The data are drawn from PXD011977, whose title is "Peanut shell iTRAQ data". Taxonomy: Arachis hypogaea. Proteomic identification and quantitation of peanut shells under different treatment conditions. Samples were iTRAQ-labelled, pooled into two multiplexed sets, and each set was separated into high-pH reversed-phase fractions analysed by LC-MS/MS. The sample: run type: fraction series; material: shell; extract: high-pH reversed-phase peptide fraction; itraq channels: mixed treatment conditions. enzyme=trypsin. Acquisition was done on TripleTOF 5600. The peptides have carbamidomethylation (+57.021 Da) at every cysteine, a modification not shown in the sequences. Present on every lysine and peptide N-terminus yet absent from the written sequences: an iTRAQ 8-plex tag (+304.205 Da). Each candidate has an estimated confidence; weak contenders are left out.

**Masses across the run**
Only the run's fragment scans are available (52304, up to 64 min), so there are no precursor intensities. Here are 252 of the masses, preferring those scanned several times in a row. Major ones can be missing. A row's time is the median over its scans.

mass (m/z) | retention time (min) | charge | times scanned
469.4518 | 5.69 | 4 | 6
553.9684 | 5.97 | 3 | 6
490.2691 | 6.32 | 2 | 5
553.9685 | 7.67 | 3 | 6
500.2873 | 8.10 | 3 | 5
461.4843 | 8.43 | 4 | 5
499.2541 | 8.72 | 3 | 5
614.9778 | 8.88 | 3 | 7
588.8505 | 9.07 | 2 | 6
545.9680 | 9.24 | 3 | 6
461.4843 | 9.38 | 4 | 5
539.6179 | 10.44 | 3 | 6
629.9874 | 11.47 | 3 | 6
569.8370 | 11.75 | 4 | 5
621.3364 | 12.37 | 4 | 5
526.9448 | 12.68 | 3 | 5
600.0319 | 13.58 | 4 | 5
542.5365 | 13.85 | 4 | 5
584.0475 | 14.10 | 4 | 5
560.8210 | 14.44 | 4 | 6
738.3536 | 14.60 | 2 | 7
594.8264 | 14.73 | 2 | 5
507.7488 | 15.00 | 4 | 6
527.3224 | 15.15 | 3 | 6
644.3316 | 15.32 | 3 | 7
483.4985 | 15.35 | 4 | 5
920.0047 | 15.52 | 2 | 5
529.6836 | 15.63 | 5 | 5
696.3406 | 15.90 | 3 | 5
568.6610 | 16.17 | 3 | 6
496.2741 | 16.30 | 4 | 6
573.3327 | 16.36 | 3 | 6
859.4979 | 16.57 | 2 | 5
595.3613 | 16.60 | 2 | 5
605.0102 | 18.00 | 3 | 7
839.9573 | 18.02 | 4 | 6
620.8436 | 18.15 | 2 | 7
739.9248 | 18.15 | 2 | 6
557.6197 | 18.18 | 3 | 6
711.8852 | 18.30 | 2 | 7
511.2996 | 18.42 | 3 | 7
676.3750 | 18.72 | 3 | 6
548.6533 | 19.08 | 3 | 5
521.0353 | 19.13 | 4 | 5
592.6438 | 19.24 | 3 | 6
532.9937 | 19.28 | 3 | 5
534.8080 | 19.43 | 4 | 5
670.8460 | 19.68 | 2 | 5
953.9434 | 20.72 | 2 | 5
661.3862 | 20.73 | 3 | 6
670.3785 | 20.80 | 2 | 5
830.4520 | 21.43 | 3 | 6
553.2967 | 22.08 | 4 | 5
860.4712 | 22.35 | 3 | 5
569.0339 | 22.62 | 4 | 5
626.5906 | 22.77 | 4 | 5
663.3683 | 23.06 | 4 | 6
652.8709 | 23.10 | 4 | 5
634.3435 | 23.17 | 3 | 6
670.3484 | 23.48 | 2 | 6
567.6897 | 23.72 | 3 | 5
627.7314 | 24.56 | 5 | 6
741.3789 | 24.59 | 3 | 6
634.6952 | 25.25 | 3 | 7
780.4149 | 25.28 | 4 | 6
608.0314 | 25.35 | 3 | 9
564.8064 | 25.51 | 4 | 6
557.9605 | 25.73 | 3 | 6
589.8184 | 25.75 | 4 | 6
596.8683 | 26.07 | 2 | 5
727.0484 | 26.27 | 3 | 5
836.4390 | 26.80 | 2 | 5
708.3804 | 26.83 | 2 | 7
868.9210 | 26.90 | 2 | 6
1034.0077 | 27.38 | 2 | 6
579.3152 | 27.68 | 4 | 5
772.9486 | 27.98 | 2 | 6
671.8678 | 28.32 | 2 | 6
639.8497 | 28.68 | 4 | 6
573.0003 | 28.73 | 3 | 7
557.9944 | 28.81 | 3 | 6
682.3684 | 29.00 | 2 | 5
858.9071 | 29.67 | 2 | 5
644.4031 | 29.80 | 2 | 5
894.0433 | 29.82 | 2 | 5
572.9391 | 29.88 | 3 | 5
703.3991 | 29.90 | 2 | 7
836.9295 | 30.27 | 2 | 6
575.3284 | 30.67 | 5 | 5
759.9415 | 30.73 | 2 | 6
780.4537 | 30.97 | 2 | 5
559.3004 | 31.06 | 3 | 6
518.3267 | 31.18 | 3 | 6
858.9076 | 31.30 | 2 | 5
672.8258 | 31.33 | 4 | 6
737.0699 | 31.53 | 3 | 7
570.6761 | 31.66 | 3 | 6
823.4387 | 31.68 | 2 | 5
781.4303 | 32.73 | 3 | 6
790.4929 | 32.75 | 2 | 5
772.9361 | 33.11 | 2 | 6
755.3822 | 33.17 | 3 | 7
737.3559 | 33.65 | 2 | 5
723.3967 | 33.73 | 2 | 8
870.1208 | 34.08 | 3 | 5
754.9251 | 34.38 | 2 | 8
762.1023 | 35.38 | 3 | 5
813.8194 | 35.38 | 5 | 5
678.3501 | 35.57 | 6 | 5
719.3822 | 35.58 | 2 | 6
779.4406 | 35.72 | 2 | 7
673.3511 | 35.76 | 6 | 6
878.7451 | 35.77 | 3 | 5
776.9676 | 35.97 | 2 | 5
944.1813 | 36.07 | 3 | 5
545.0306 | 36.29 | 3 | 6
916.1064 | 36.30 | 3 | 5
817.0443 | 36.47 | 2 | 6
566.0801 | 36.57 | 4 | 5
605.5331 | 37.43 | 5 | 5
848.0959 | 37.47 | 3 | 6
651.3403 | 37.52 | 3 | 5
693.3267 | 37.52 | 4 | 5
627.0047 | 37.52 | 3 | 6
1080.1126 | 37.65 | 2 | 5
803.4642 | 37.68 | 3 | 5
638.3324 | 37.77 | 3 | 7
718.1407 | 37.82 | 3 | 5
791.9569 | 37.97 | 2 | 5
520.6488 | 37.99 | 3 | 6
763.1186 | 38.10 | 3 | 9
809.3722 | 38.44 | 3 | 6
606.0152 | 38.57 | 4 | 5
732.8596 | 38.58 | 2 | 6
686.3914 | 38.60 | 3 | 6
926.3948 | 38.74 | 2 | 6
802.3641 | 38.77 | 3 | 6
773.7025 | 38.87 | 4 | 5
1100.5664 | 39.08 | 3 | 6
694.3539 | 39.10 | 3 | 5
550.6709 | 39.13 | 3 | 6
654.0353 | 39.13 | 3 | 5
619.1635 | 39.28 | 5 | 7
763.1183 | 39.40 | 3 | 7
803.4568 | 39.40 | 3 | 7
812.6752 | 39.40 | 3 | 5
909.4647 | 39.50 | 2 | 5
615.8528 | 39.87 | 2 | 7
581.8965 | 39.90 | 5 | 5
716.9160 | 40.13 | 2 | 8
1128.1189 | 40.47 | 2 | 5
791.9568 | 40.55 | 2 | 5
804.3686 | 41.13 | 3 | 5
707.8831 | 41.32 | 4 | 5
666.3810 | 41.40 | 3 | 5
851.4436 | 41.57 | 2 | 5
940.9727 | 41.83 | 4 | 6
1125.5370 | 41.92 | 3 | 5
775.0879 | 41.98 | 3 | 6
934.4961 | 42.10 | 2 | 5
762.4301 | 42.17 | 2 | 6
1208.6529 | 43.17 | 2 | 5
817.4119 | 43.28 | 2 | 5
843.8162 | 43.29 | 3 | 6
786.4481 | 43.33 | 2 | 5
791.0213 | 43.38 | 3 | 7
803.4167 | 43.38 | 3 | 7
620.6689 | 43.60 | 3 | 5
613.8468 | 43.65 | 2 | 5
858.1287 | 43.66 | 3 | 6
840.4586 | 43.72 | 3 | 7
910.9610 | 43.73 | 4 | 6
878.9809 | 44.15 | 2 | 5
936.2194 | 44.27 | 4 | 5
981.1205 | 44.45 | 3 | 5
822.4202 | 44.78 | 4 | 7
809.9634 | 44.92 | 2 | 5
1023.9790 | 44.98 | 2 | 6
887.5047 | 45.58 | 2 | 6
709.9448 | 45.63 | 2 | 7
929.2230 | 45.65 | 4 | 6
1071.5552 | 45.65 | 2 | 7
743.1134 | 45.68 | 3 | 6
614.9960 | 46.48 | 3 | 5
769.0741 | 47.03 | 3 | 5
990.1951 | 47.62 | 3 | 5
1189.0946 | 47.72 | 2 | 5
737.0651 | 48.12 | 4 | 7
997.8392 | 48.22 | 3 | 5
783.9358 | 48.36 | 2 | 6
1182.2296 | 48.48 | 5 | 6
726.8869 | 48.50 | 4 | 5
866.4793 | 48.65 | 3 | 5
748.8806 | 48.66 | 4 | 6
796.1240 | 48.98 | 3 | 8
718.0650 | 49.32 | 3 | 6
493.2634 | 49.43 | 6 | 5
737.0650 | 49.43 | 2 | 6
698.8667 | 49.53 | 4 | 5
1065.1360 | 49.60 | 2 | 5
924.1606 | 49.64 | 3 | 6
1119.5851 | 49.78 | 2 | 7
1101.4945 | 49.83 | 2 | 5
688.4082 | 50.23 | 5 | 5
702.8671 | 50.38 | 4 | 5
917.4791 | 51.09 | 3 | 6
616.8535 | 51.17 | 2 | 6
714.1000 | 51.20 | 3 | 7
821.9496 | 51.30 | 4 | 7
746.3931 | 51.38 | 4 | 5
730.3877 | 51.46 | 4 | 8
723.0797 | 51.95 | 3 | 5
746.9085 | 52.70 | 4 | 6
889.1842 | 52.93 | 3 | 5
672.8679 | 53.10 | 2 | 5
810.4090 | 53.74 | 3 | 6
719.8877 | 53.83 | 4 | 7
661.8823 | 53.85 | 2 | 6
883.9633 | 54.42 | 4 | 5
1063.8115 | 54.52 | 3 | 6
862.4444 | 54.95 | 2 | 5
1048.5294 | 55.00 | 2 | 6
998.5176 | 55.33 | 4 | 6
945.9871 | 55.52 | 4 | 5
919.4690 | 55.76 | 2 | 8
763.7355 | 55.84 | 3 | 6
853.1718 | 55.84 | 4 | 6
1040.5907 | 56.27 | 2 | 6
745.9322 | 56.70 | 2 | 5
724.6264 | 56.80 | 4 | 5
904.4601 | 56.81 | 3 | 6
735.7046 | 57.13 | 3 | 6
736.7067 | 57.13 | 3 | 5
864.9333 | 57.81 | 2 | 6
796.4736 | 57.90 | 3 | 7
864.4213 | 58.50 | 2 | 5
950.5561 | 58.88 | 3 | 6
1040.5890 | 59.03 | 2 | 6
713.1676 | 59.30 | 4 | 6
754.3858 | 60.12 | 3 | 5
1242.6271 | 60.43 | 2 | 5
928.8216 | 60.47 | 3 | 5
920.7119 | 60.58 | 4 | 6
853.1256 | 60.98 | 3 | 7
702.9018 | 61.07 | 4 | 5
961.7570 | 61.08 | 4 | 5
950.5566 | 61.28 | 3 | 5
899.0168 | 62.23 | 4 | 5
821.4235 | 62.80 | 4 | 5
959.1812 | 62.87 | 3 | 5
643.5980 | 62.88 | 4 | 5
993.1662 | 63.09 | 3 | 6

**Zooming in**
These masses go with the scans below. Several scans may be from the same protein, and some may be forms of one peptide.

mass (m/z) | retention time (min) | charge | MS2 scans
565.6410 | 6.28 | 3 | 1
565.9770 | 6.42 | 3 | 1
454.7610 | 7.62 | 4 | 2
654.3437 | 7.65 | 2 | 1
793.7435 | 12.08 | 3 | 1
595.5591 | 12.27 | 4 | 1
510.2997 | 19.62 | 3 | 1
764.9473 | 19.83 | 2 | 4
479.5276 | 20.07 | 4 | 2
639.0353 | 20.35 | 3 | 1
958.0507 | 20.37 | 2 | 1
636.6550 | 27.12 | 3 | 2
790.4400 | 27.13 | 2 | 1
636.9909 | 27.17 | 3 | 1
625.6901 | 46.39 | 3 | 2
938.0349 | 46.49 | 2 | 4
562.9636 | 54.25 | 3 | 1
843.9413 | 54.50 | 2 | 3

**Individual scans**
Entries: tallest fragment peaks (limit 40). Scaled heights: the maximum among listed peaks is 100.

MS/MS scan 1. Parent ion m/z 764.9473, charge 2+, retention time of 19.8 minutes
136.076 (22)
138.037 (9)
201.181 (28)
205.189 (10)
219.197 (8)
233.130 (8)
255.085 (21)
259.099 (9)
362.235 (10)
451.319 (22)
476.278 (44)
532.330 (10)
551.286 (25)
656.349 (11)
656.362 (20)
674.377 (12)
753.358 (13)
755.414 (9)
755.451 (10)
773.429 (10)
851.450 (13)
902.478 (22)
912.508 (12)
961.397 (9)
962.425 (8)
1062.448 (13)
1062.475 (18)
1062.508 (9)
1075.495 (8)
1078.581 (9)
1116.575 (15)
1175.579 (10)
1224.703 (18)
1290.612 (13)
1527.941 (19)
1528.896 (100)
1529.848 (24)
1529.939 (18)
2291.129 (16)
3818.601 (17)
Ion assignments:
| m/z | ion |
|---|---|
| 451.319 | y1 +K |
| 362.235 | b1 +G |
| 532.330 | b3 +GL |
| 851.450 | b6 +FGD |
| 1078.581 | b8 +NI |
| 1528.896 | precursor |
Peptide: GGLFGDNIK
Assignment confidence: 90%
Other contenders: none close

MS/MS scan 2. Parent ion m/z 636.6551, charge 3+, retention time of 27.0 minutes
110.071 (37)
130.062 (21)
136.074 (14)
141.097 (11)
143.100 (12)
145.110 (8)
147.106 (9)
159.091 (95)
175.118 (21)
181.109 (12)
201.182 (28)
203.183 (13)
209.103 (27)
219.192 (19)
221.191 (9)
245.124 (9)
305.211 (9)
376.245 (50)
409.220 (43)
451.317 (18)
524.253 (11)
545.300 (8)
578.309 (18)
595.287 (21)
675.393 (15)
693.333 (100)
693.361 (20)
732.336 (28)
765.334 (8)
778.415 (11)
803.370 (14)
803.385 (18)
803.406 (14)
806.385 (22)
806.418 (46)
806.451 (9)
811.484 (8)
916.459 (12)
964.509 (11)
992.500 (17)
Ion assignments:
| m/z | ion |
|---|---|
| 175.118 | y1 +R |
| 409.220 | y3 +FS |
| 524.253 | y4 +D |
| 595.287 | y5 +A |
| 732.336 | y6 +H |
| 803.385 | y7 +A |
| 916.459 | y8 +L |
| 376.245 | b1 +A |
| 578.309 | b3 +SN(+0.98) |
| 693.333 | b4 +D |
| 806.418 | b5 +L |
| 992.500 | b6 +W |
| 245.124 | y2-NH3 |
| 964.509 | a6 |
| 181.109 | internal-AH-CO |
| 209.103 | internal-AH |
| 110.071 | imm H |
| 159.091 | imm W |
| 305.211 | whole tag |
Peptide: ASN(+0.98)DLWLAHADFSR
Assignment confidence: 98%
Other contenders: none close

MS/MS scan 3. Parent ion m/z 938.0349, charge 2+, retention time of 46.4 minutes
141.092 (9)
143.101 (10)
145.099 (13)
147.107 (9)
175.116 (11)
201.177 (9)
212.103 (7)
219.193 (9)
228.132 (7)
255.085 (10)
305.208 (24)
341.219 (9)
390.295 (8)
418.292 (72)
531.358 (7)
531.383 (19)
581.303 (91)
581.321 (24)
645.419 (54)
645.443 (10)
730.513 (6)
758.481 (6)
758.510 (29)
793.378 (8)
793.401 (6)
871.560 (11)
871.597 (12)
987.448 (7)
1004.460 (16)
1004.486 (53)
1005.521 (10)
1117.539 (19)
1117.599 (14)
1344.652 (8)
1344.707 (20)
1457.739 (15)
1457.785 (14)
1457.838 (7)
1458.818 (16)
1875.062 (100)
Ion assignments:
| m/z | ion |
|---|---|
| 175.116 | y1 +R |
| 581.303 | y5 |
| 793.378 | y7 +PD |
| 1004.486 | y9 +PN |
| 1344.707 | y12 +NII |
| 1457.785 | y13 +L |
| 418.292 | b1 +I |
| 531.383 | b2 +L |
| 645.419 | b3 +N |
| 758.510 | b4 +I |
| 871.597 | b5 +I |
| 987.448 | y9-NH3 |
| 390.295 | a1 |
| 730.513 | a4 |
| 1875.062 | precursor |
| 212.103 | internal-PN |
| 341.219 | internal-LNI |
Peptide: ILNIIPNPDGTFTR
Assignment confidence: 99%
Other contenders: none close

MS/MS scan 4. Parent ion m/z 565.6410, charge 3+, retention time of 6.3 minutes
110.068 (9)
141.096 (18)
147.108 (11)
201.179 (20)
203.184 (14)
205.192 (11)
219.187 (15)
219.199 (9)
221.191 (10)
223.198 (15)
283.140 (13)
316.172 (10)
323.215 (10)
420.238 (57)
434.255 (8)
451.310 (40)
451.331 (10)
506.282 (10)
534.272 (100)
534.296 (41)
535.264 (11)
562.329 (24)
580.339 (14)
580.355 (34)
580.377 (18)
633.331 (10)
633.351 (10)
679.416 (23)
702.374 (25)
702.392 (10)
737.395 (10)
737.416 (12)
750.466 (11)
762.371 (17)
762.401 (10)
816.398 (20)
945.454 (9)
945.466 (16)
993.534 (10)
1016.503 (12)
Ion assignments:
| m/z | ion |
|---|---|
| 451.310 | y1 +K |
| 580.355 | y2 +E |
| 679.416 | y3 +V |
| 750.466 | y4 +A |
| 993.534 | y6 +NE |
| 420.238 | b1 +D |
| 534.272 | b2 +N |
| 702.374 | b4 +PA |
| 816.398 | b5 +N |
| 945.454 | b6 +E |
| 1016.503 | b7 +A |
| 506.282 | a2 |
| 283.140 | internal-NPA |
Peptide: DNPANEAVEK
Assignment confidence: 99%
Other contenders: none close

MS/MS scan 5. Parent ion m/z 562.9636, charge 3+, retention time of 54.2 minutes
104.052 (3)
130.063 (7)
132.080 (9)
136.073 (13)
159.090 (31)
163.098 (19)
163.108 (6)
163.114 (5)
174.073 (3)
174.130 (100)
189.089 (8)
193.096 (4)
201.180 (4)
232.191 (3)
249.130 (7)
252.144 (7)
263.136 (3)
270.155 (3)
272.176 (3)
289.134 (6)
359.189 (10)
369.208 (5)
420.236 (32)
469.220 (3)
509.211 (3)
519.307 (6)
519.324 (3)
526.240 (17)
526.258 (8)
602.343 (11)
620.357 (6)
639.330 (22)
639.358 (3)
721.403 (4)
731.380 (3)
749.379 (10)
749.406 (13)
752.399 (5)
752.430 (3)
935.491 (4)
Ion assignments:
| m/z | ion |
|---|---|
| 469.220 | y3 +YMR |
| 526.240 | y4 +G |
| 639.330 | y5 +L |
| 752.399 | y6 +I |
| 420.236 | b1 +D |
| 519.307 | b2 +V |
| 620.357 | b3 +T |
| 749.406 | b4 +E |
| 935.491 | b5 +W |
| 289.134 | y2-NH3 |
| 509.211 | y4-NH3 |
| 602.343 | b3-H2O |
| 731.380 | b4-H2O |
| 721.403 | a4 |
| 104.052 | imm M |
| 136.073 | imm Y |
| 159.090 | imm W |
Peptide: DVTEWILGYMR
Assignment confidence: 99%
Other contenders: none close

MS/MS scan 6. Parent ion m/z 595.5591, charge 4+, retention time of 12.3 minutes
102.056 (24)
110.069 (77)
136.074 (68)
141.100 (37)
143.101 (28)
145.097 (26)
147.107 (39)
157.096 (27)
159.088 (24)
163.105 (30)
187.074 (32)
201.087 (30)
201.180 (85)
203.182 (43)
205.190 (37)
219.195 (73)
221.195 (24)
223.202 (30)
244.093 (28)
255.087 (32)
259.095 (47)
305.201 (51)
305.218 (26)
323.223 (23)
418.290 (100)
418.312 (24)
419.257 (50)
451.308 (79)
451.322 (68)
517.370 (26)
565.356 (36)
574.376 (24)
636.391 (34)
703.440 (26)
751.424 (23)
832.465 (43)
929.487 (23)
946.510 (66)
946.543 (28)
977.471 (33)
Ion assignments:
| m/z | ion |
|---|---|
| 451.322 | y1 +K |
| 565.356 | y2 +N |
| 636.391 | y3 +A |
| 751.424 | y4 +D |
| 418.290 | b1 +I |
| 517.370 | b2 +V |
| 574.376 | b3 +G |
| 703.440 | b4 +E |
| 832.465 | b5 +E |
| 946.510 | b6 +N |
| 929.487 | b6-NH3 |
| 244.093 | internal-GEG |
Peptide: IVGEENPAGEGAAEDANK
Assignment confidence: 99%
Other contenders: none close

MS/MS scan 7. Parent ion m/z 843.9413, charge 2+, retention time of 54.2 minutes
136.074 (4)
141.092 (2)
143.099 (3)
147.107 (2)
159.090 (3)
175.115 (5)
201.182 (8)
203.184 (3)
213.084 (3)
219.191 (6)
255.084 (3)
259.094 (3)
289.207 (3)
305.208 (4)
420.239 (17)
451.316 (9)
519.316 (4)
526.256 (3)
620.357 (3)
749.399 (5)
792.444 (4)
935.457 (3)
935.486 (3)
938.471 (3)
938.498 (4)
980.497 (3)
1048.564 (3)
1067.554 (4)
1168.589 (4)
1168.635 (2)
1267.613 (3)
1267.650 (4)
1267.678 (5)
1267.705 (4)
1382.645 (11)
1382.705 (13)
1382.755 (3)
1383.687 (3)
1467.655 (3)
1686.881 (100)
Same neutral mass as scan 5, in a different charge state and at about the same time. The peaks in common include that scan's b1, b2, b3, b4 and b5.
Ion assignments:
| m/z | ion |
|---|---|
| 938.498 | y7 |
| 1067.554 | y8 +E |
| 1168.589 | y9 +T |
| 1267.650 | y10 +V |
| 420.239 | b1 +D |
| 519.316 | b2 +V |
| 620.357 | b3 +T |
| 749.399 | b4 +E |
| 935.486 | b5 +W |
| 1048.564 | b6 +I |
| 1686.881 | precursor |
| 136.074 | imm Y |
| 159.090 | imm W |
Peptide: DVTEWILGYMR
Assignment confidence: 99%
Other contenders: none close

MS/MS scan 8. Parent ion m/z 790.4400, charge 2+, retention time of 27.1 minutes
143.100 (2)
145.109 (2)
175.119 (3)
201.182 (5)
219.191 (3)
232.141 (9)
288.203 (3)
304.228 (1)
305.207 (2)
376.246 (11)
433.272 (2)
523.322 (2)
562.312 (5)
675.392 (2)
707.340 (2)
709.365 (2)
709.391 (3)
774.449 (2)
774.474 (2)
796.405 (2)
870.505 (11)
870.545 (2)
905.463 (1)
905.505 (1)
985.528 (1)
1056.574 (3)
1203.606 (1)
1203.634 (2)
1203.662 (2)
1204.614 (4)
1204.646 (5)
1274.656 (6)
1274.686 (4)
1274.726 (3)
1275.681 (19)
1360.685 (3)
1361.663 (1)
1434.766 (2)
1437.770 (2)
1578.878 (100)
Ion assignments:
| m/z | ion |
|---|---|
| 175.119 | y1 +R |
| 232.141 | y2 +G |
| 707.340 | y6 |
| 1204.646 | y11 |
| 376.246 | b1 +A |
| 433.272 | b2 +G |
| 562.312 | b3 +E |
| 675.392 | b4 +I |
| 774.474 | b5 +V |
Peptide: AGEIVVFNVDGR
Assignment confidence: 95%
Other contenders: none close
Probable second peptide in the scan: AFADSPIVGEIR, charge 2, m/z 789.94; its peaks: y2 288.203, b2 523.322, y8 870.505, y9 985.528, y10 1056.574, y11 1203.634

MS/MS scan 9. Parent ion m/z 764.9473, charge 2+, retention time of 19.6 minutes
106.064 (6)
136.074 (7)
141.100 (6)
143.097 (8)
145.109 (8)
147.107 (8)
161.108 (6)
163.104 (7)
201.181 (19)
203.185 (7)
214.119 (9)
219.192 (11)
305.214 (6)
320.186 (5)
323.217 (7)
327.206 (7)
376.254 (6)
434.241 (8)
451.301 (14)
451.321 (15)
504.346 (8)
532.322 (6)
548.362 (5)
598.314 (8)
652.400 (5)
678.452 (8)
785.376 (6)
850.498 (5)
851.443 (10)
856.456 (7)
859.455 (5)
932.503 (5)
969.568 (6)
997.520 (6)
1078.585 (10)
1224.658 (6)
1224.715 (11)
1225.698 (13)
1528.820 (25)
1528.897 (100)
Same precursor as scan 1 and at about the same time. Recurring here: that scan's b6, b8 and y1.
Ion assignments:
| m/z | ion |
|---|---|
| 451.321 | y1 +K |
| 678.452 | y3 +NI |
| 850.498 | y5 +GD |
| 851.443 | b6 |
| 1078.585 | b8 +NI |
| 504.346 | a3 |
| 1528.897 | precursor |
| 305.214 | whole tag |
Peptide: GGLFGDNIK
Assignment confidence: 90%
Other contenders: none close

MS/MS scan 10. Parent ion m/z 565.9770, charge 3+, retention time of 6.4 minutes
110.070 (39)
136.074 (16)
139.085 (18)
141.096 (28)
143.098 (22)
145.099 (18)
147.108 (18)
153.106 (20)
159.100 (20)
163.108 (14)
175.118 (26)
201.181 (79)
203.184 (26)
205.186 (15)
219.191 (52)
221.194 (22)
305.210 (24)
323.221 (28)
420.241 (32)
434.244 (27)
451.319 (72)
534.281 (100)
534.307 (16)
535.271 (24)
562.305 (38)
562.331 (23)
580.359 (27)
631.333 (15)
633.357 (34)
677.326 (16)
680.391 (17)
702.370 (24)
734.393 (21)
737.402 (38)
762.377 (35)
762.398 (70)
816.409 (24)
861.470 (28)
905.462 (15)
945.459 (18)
Ion assignments:
| m/z | ion |
|---|---|
| 451.319 | y1 +K |
| 580.359 | y2 +E |
| 420.241 | b1 +D |
| 534.281 | b2 +N |
| 631.333 | b3 +P |
| 702.370 | b4 +A |
| 816.409 | b5 +N |
| 945.459 | b6 +E |
| 305.210 | whole tag |
Peptide: DNPANEAVEK picked at isotope +1
Assignment confidence: 99%
Other contenders: none close

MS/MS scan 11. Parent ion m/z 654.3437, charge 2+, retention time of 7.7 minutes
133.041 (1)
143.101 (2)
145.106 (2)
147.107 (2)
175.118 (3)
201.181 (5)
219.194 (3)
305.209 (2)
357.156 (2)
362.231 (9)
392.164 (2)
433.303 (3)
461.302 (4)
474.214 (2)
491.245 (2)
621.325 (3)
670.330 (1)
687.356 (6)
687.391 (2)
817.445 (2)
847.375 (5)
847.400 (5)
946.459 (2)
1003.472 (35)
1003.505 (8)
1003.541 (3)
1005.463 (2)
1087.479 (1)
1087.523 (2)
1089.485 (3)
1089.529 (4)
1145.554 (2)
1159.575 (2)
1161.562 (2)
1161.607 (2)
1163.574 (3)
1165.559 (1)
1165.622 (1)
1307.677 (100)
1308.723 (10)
Ion assignments:
| m/z | ion |
|---|---|
| 175.118 | y1 +R |
| 392.164 | y3 +GC |
| 491.245 | y4 +V |
| 687.356 | y6 +PV |
| 847.400 | y7 +C |
| 946.459 | y8 +V |
| 362.231 | b1 +G |
| 461.302 | b2 +V |
| 621.325 | b3 +C |
| 817.445 | b5 +PV |
| 474.214 | y4-NH3 |
| 670.330 | y6-NH3 |
| 433.303 | a2 |
| 1307.677 | precursor |
| 133.041 | imm C(cam) |
| 305.209 | whole tag |
Peptide: GVCPVVGCR
Assignment confidence: 99%
Other contenders: none close

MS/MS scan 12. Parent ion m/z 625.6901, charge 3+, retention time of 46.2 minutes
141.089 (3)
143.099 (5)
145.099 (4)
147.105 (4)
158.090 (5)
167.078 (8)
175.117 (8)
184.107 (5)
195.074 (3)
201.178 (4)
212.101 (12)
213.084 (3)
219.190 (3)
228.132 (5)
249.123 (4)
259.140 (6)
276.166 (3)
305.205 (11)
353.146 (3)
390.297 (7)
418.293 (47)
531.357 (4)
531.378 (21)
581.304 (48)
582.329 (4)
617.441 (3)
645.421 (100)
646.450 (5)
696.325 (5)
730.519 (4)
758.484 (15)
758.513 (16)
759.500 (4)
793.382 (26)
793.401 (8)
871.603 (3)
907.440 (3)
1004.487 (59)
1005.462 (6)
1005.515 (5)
The same neutral mass as scan 3, in a different charge state and at about the same time. Shared peaks include scan 3's b2, b3, b4, b5, y1, y5, y7 and y9.
Ion assignments:
| m/z | ion |
|---|---|
| 175.117 | y1 +R |
| 276.166 | y2 +T |
| 581.304 | y5 +GTF |
| 696.325 | y6 +D |
| 793.382 | y7 +P |
| 907.440 | y8 +N |
| 1004.487 | y9 +P |
| 418.293 | b1 +I |
| 531.378 | b2 +L |
| 645.421 | b3 +N |
| 758.513 | b4 +I |
| 871.603 | b5 +I |
| 158.090 | y1-NH3 |
| 259.140 | y2-NH3 |
| 390.297 | a1 |
| 617.441 | a3 |
| 184.107 | internal-PN-CO |
| 212.101 | internal-PN |
| 228.132 | internal-LN |
| 249.123 | internal-TF |
Peptide: ILNIIPNPDGTFTR
Assignment confidence: 99%
Other contenders: none close

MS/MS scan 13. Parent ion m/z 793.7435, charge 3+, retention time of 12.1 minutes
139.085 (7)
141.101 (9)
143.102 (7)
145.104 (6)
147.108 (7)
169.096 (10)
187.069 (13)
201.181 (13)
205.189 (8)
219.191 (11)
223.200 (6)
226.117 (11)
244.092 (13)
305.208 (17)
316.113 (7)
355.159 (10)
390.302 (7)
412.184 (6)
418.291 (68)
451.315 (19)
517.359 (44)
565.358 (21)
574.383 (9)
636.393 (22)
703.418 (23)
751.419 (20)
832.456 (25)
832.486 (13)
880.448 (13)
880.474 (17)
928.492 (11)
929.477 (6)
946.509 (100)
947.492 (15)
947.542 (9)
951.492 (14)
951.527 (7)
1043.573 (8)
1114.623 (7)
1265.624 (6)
The same neutral mass as scan 6, at another charge and at about the same time. Shared peaks include that scan's b1, b2, b3, b6, y1, y2, y3 and y4.
Ion assignments:
| m/z | ion |
|---|---|
| 451.315 | y1 +K |
| 565.358 | y2 +N |
| 636.393 | y3 +A |
| 751.419 | y4 +D |
| 880.474 | y5 +E |
| 951.492 | y6 +A |
| 1265.624 | y10 |
| 418.291 | b1 +I |
| 517.359 | b2 +V |
| 574.383 | b3 +G |
| 703.418 | b4 +E |
| 832.486 | b5 +E |
| 946.509 | b6 +N |
| 1043.573 | b7 +P |
| 1114.623 | b8 +A |
| 928.492 | b6-H2O |
| 929.477 | b6-NH3 |
| 390.302 | a1 |
| 141.101 | internal-PA-CO |
| 169.096 | internal-PA |
| 187.069 | internal-GE |
| 226.117 | internal-PAG |
| 244.092 | internal-EN |
| 316.113 | internal-GEE |
| 355.159 | internal-PAGE |
| 305.208 | whole tag |
Peptide: IVGEENPAGEGAAEDANK
Assignment confidence: 99%
Other contenders: none close

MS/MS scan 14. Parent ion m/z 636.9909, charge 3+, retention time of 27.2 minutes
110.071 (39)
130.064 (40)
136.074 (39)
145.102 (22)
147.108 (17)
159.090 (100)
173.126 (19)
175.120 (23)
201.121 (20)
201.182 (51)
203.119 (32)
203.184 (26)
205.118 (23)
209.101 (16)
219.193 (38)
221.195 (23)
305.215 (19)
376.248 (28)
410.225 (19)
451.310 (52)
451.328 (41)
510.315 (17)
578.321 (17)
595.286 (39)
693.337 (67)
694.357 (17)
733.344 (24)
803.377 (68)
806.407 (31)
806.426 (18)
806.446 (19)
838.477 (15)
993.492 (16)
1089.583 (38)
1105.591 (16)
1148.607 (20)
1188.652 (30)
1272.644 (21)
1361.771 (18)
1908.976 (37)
Ion assignments: no assignments
Peptide: not identified

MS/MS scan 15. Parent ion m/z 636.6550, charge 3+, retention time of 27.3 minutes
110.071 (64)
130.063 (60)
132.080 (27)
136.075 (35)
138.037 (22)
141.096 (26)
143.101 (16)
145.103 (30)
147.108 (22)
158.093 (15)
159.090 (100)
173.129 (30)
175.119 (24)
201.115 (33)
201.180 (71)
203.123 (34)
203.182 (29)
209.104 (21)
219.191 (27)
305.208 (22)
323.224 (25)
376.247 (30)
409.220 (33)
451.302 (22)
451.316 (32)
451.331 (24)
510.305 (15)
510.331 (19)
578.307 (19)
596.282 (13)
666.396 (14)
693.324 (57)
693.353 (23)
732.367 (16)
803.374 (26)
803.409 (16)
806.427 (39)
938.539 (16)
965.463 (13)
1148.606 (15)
Same precursor as scan 2 and at about the same time. Shared peaks include that scan's b1, b3, b4, b5, y1, y3 and y7.
Ion assignments:
| m/z | ion |
|---|---|
| 175.119 | y1 +R |
| 409.220 | y3 +FS |
| 803.374 | y7 |
| 376.247 | b1 +A |
| 578.307 | b3 +SN(+0.98) |
| 693.324 | b4 +D |
| 806.427 | b5 +L |
| 158.093 | y1-NH3 |
| 110.071 | imm H |
| 159.090 | imm W |
Peptide: ASN(+0.98)DLWLAHADFSR
Assignment confidence: 98%
Other contenders: none close

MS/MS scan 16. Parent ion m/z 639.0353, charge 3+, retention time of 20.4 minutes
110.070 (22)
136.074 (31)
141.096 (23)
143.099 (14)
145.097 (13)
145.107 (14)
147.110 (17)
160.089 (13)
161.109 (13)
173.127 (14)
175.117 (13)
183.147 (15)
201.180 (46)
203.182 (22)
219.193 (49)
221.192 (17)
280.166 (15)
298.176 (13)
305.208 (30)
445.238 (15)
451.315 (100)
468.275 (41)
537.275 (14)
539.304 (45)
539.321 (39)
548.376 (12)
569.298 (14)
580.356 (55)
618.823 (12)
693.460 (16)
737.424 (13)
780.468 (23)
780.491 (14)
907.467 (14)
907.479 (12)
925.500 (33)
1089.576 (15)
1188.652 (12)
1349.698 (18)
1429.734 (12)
Ion assignments:
| m/z | ion |
|---|---|
| 451.315 | y1 +K |
| 580.356 | y2 +E |
| 780.468 | y4 +SI |
| 468.275 | b1 +Y |
| 539.321 | b2 +A |
| 737.424 | b4 +PT |
| 925.500 | b6 +TS |
| 907.479 | b6-H2O |
| 280.166 | internal-SPL-H2O |
| 298.176 | internal-SPL |
| 136.074 | imm Y |
Peptide: YAPTTSPLSIEK
Assignment confidence: 99%
Other contenders: none close

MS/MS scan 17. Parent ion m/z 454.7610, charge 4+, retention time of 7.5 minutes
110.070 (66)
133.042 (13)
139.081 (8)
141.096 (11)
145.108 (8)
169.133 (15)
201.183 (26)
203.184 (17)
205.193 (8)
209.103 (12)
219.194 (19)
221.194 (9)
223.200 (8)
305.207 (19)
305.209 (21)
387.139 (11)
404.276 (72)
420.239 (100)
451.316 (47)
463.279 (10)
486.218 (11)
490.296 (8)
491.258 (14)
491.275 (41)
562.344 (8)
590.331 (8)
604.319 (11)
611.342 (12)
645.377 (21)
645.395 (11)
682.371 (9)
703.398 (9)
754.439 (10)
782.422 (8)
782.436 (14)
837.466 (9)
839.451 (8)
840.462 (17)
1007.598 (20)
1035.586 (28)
Ion assignments:
| m/z | ion |
|---|---|
| 451.316 | y1 +K |
| 611.342 | y2 +C |
| 682.371 | y3 +A |
| 404.276 | b1 +V |
| 645.395 | b4 +PSG |
| 782.436 | b5 +H |
| 839.451 | b6 +G |
| 420.239 | b6^2 |
| 1035.586 | b8 +PV |
| 110.070 | imm H |
| 133.042 | imm C(cam) |
| 305.209 | whole tag |
Peptide: VPSGHGPVVACK
Assignment confidence: 99%
Other contenders: none close

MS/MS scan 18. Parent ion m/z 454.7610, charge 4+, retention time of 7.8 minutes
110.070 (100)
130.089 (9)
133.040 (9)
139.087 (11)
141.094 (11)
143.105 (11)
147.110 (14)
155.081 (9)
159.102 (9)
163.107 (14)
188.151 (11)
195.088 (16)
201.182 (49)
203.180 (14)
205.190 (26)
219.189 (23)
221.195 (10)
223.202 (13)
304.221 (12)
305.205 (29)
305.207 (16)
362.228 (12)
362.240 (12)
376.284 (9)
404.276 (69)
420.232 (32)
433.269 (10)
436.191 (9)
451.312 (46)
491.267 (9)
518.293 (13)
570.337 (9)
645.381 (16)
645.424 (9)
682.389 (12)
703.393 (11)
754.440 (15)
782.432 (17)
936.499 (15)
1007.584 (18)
The same precursor as scan 17 and at about the same time. The peaks in common include that scan's b1, b4, b5, b6^2 and y1.
Ion assignments:
| m/z | ion |
|---|---|
| 451.312 | y1 +K |
| 404.276 | b1 +V |
| 645.381 | b4 +PSG |
| 782.432 | b5 +H |
| 420.232 | b6^2 +G |
| 936.499 | b7 +P |
| 518.293 | b8^2 +V |
| 376.284 | a1 |
| 754.440 | a5 |
| 155.081 | internal-GP |
| 436.191 | internal-PSGHG |
| 110.070 | imm H |
| 133.040 | imm C(cam) |
| 305.207 | whole tag |
Peptide: VPSGHGPVVACK
Assignment confidence: 99%
Other contenders: none close

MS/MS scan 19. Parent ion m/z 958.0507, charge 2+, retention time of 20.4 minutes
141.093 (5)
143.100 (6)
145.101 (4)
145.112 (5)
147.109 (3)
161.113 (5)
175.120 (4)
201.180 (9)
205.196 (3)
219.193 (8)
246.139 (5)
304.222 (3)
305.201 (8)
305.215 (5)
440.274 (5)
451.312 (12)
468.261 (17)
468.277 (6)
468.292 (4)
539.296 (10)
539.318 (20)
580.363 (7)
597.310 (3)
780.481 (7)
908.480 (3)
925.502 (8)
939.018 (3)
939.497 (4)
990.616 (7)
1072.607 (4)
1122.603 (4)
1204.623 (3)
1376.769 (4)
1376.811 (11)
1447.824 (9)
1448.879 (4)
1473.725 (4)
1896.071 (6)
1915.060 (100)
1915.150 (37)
The same neutral mass as scan 16, at another charge and at about the same time. Recurring here: that scan's b1, b2, b6, y1, y2 and y4.
Ion assignments:
| m/z | ion |
|---|---|
| 451.312 | y1 +K |
| 580.363 | y2 +E |
| 780.481 | y4 +SI |
| 990.616 | y6 +PL |
| 1376.811 | y10 |
| 1447.824 | y11 +A |
| 468.277 | b1 +Y |
| 539.318 | b2 +A |
| 925.502 | b6 |
| 440.274 | a1 |
| 305.215 | whole tag |
Peptide: YAPTTSPLSIEK
Assignment confidence: 99%
Other contenders: none close

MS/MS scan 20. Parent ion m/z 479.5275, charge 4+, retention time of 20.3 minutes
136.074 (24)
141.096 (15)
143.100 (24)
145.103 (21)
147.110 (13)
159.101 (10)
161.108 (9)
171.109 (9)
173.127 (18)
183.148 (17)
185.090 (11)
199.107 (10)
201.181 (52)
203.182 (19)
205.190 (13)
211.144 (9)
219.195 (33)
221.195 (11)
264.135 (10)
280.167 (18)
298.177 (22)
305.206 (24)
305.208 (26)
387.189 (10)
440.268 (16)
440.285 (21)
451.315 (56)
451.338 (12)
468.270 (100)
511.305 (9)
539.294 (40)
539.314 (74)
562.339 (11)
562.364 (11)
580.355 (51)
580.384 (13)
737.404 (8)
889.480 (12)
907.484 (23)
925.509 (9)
The same neutral mass as scan 16, at another charge and at about the same time. Recurring here: that scan's b1, b2, y1 and y2.
Ion assignments:
| m/z | ion |
|---|---|
| 451.315 | y1 +K |
| 580.355 | y2 +E |
| 468.270 | b1 +Y |
| 539.314 | b2 +A |
| 737.404 | b4 +PT |
| 562.339 | y2-H2O |
| 907.484 | b6-H2O |
| 440.285 | a1 |
| 511.305 | a2 |
| 183.148 | internal-PL-CO |
| 185.090 | internal-SP |
| 199.107 | internal-PT |
| 211.144 | internal-PL |
| 136.074 | imm Y |
| 305.208 | whole tag |
Peptide: YAPTTSPLSIEK
Assignment confidence: 99%
Other contenders: none close

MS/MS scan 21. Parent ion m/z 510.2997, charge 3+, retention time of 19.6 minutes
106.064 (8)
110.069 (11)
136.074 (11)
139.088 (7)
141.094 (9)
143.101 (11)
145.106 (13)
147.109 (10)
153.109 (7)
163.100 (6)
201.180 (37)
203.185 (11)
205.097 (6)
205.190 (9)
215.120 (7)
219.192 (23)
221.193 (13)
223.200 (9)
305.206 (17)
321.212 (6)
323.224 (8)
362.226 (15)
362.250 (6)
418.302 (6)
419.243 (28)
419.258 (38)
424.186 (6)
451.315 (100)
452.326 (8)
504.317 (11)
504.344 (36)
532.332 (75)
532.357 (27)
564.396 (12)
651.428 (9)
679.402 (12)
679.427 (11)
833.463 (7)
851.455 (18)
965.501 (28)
The same neutral mass as scan 1, in a different charge state and at about the same time. Recurring here: scan 1's b1, b3, b6 and y1.
Ion assignments:
| m/z | ion |
|---|---|
| 451.315 | y1 +K |
| 564.396 | y2 +I |
| 362.226 | b1 +G |
| 419.258 | b2 +G |
| 532.332 | b3 +L |
| 679.402 | b4 +F |
| 851.455 | b6 +GD |
| 965.501 | b7 +N |
| 833.463 | y5-NH3 |
| 504.344 | a3 |
| 205.097 | internal-FG |
Peptide: GGLFGDNIK
Assignment confidence: 99%
Other contenders: none close

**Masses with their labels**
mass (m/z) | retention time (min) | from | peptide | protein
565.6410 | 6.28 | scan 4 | DNPANEAVEK | Hyaluronan/mRNA-binding protein domain-containing protein (A0A444XDN9)
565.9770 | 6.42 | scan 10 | DNPANEAVEK picked at isotope +1 | Hyaluronan/mRNA-binding protein domain-containing protein (A0A444XDN9)
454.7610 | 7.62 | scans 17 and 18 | VPSGHGPVVACK | Osmotin-like protein (A0A445E480)
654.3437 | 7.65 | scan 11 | GVCPVVGCR | Osmotin-like protein (A0A445E480)
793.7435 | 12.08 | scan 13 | IVGEENPAGEGAAEDANK | Hyaluronan/mRNA-binding protein domain-containing protein (A0A444XDN9)
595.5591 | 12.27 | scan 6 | IVGEENPAGEGAAEDANK | Hyaluronan/mRNA-binding protein domain-containing protein (A0A444XDN9)
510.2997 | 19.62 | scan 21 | GGLFGDNIK | Glutathione peroxidase (A0A444ZYV6)
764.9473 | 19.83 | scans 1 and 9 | GGLFGDNIK | Glutathione peroxidase (A0A444ZYV6)
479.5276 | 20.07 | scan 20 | YAPTTSPLSIEK | Glutathione peroxidase (A0A444ZYV6)
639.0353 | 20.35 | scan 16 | YAPTTSPLSIEK | Glutathione peroxidase (A0A444ZYV6)
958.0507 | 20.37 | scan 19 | YAPTTSPLSIEK | Glutathione peroxidase (A0A444ZYV6)
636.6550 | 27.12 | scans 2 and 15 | ASN(+0.98)DLWLAHADFSR | Alpha/beta hydrolase fold-3 domain-containing protein (A0A444XW04)
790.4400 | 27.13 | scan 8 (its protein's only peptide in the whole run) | AGEIVVFNVDGR | Signal peptidase complex catalytic subunit SEC11 (A0A444XC16) (rests on one peptide)
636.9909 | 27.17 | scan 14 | unassigned | -
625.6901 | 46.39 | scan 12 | ILNIIPNPDGTFTR | Alpha/beta hydrolase fold-3 domain-containing protein (A0A444XW04)
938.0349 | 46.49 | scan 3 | ILNIIPNPDGTFTR | Alpha/beta hydrolase fold-3 domain-containing protein (A0A444XW04)
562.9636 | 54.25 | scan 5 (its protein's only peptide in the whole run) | DVTEWILGYMR | NBP35 (rests on one peptide)
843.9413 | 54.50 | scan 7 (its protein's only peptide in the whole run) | DVTEWILGYMR | NBP35 (rests on one peptide)

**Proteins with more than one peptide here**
- Scans 1, 9, 16, 19, 20 and 21: 2 peptides of Glutathione peroxidase (Ahy_B03g064099, A0A444ZYV6). These scans cover residues 1173-1181 and 1199-1210 of its 1218 residues.
- Scans 2, 3, 12 and 15: 2 peptides of Alpha/beta hydrolase fold-3 domain-containing protein (Ahy_B09g100189, A0A444XW04). These scans cover residues 52-65 and 182-195 of its 359 residues.
- Scans 4, 6, 10 and 13: 2 peptides of Hyaluronan/mRNA-binding protein domain-containing protein (Ahy_B09g095376, A0A444XDN9). These scans cover residues 205-232 of its 365 residues.
- Scans 11, 17 and 18: 2 peptides of Osmotin-like protein (Ahy_A03g016759, A0A445E480). These scans cover residues 158-166 and 181-192 of its 257 residues.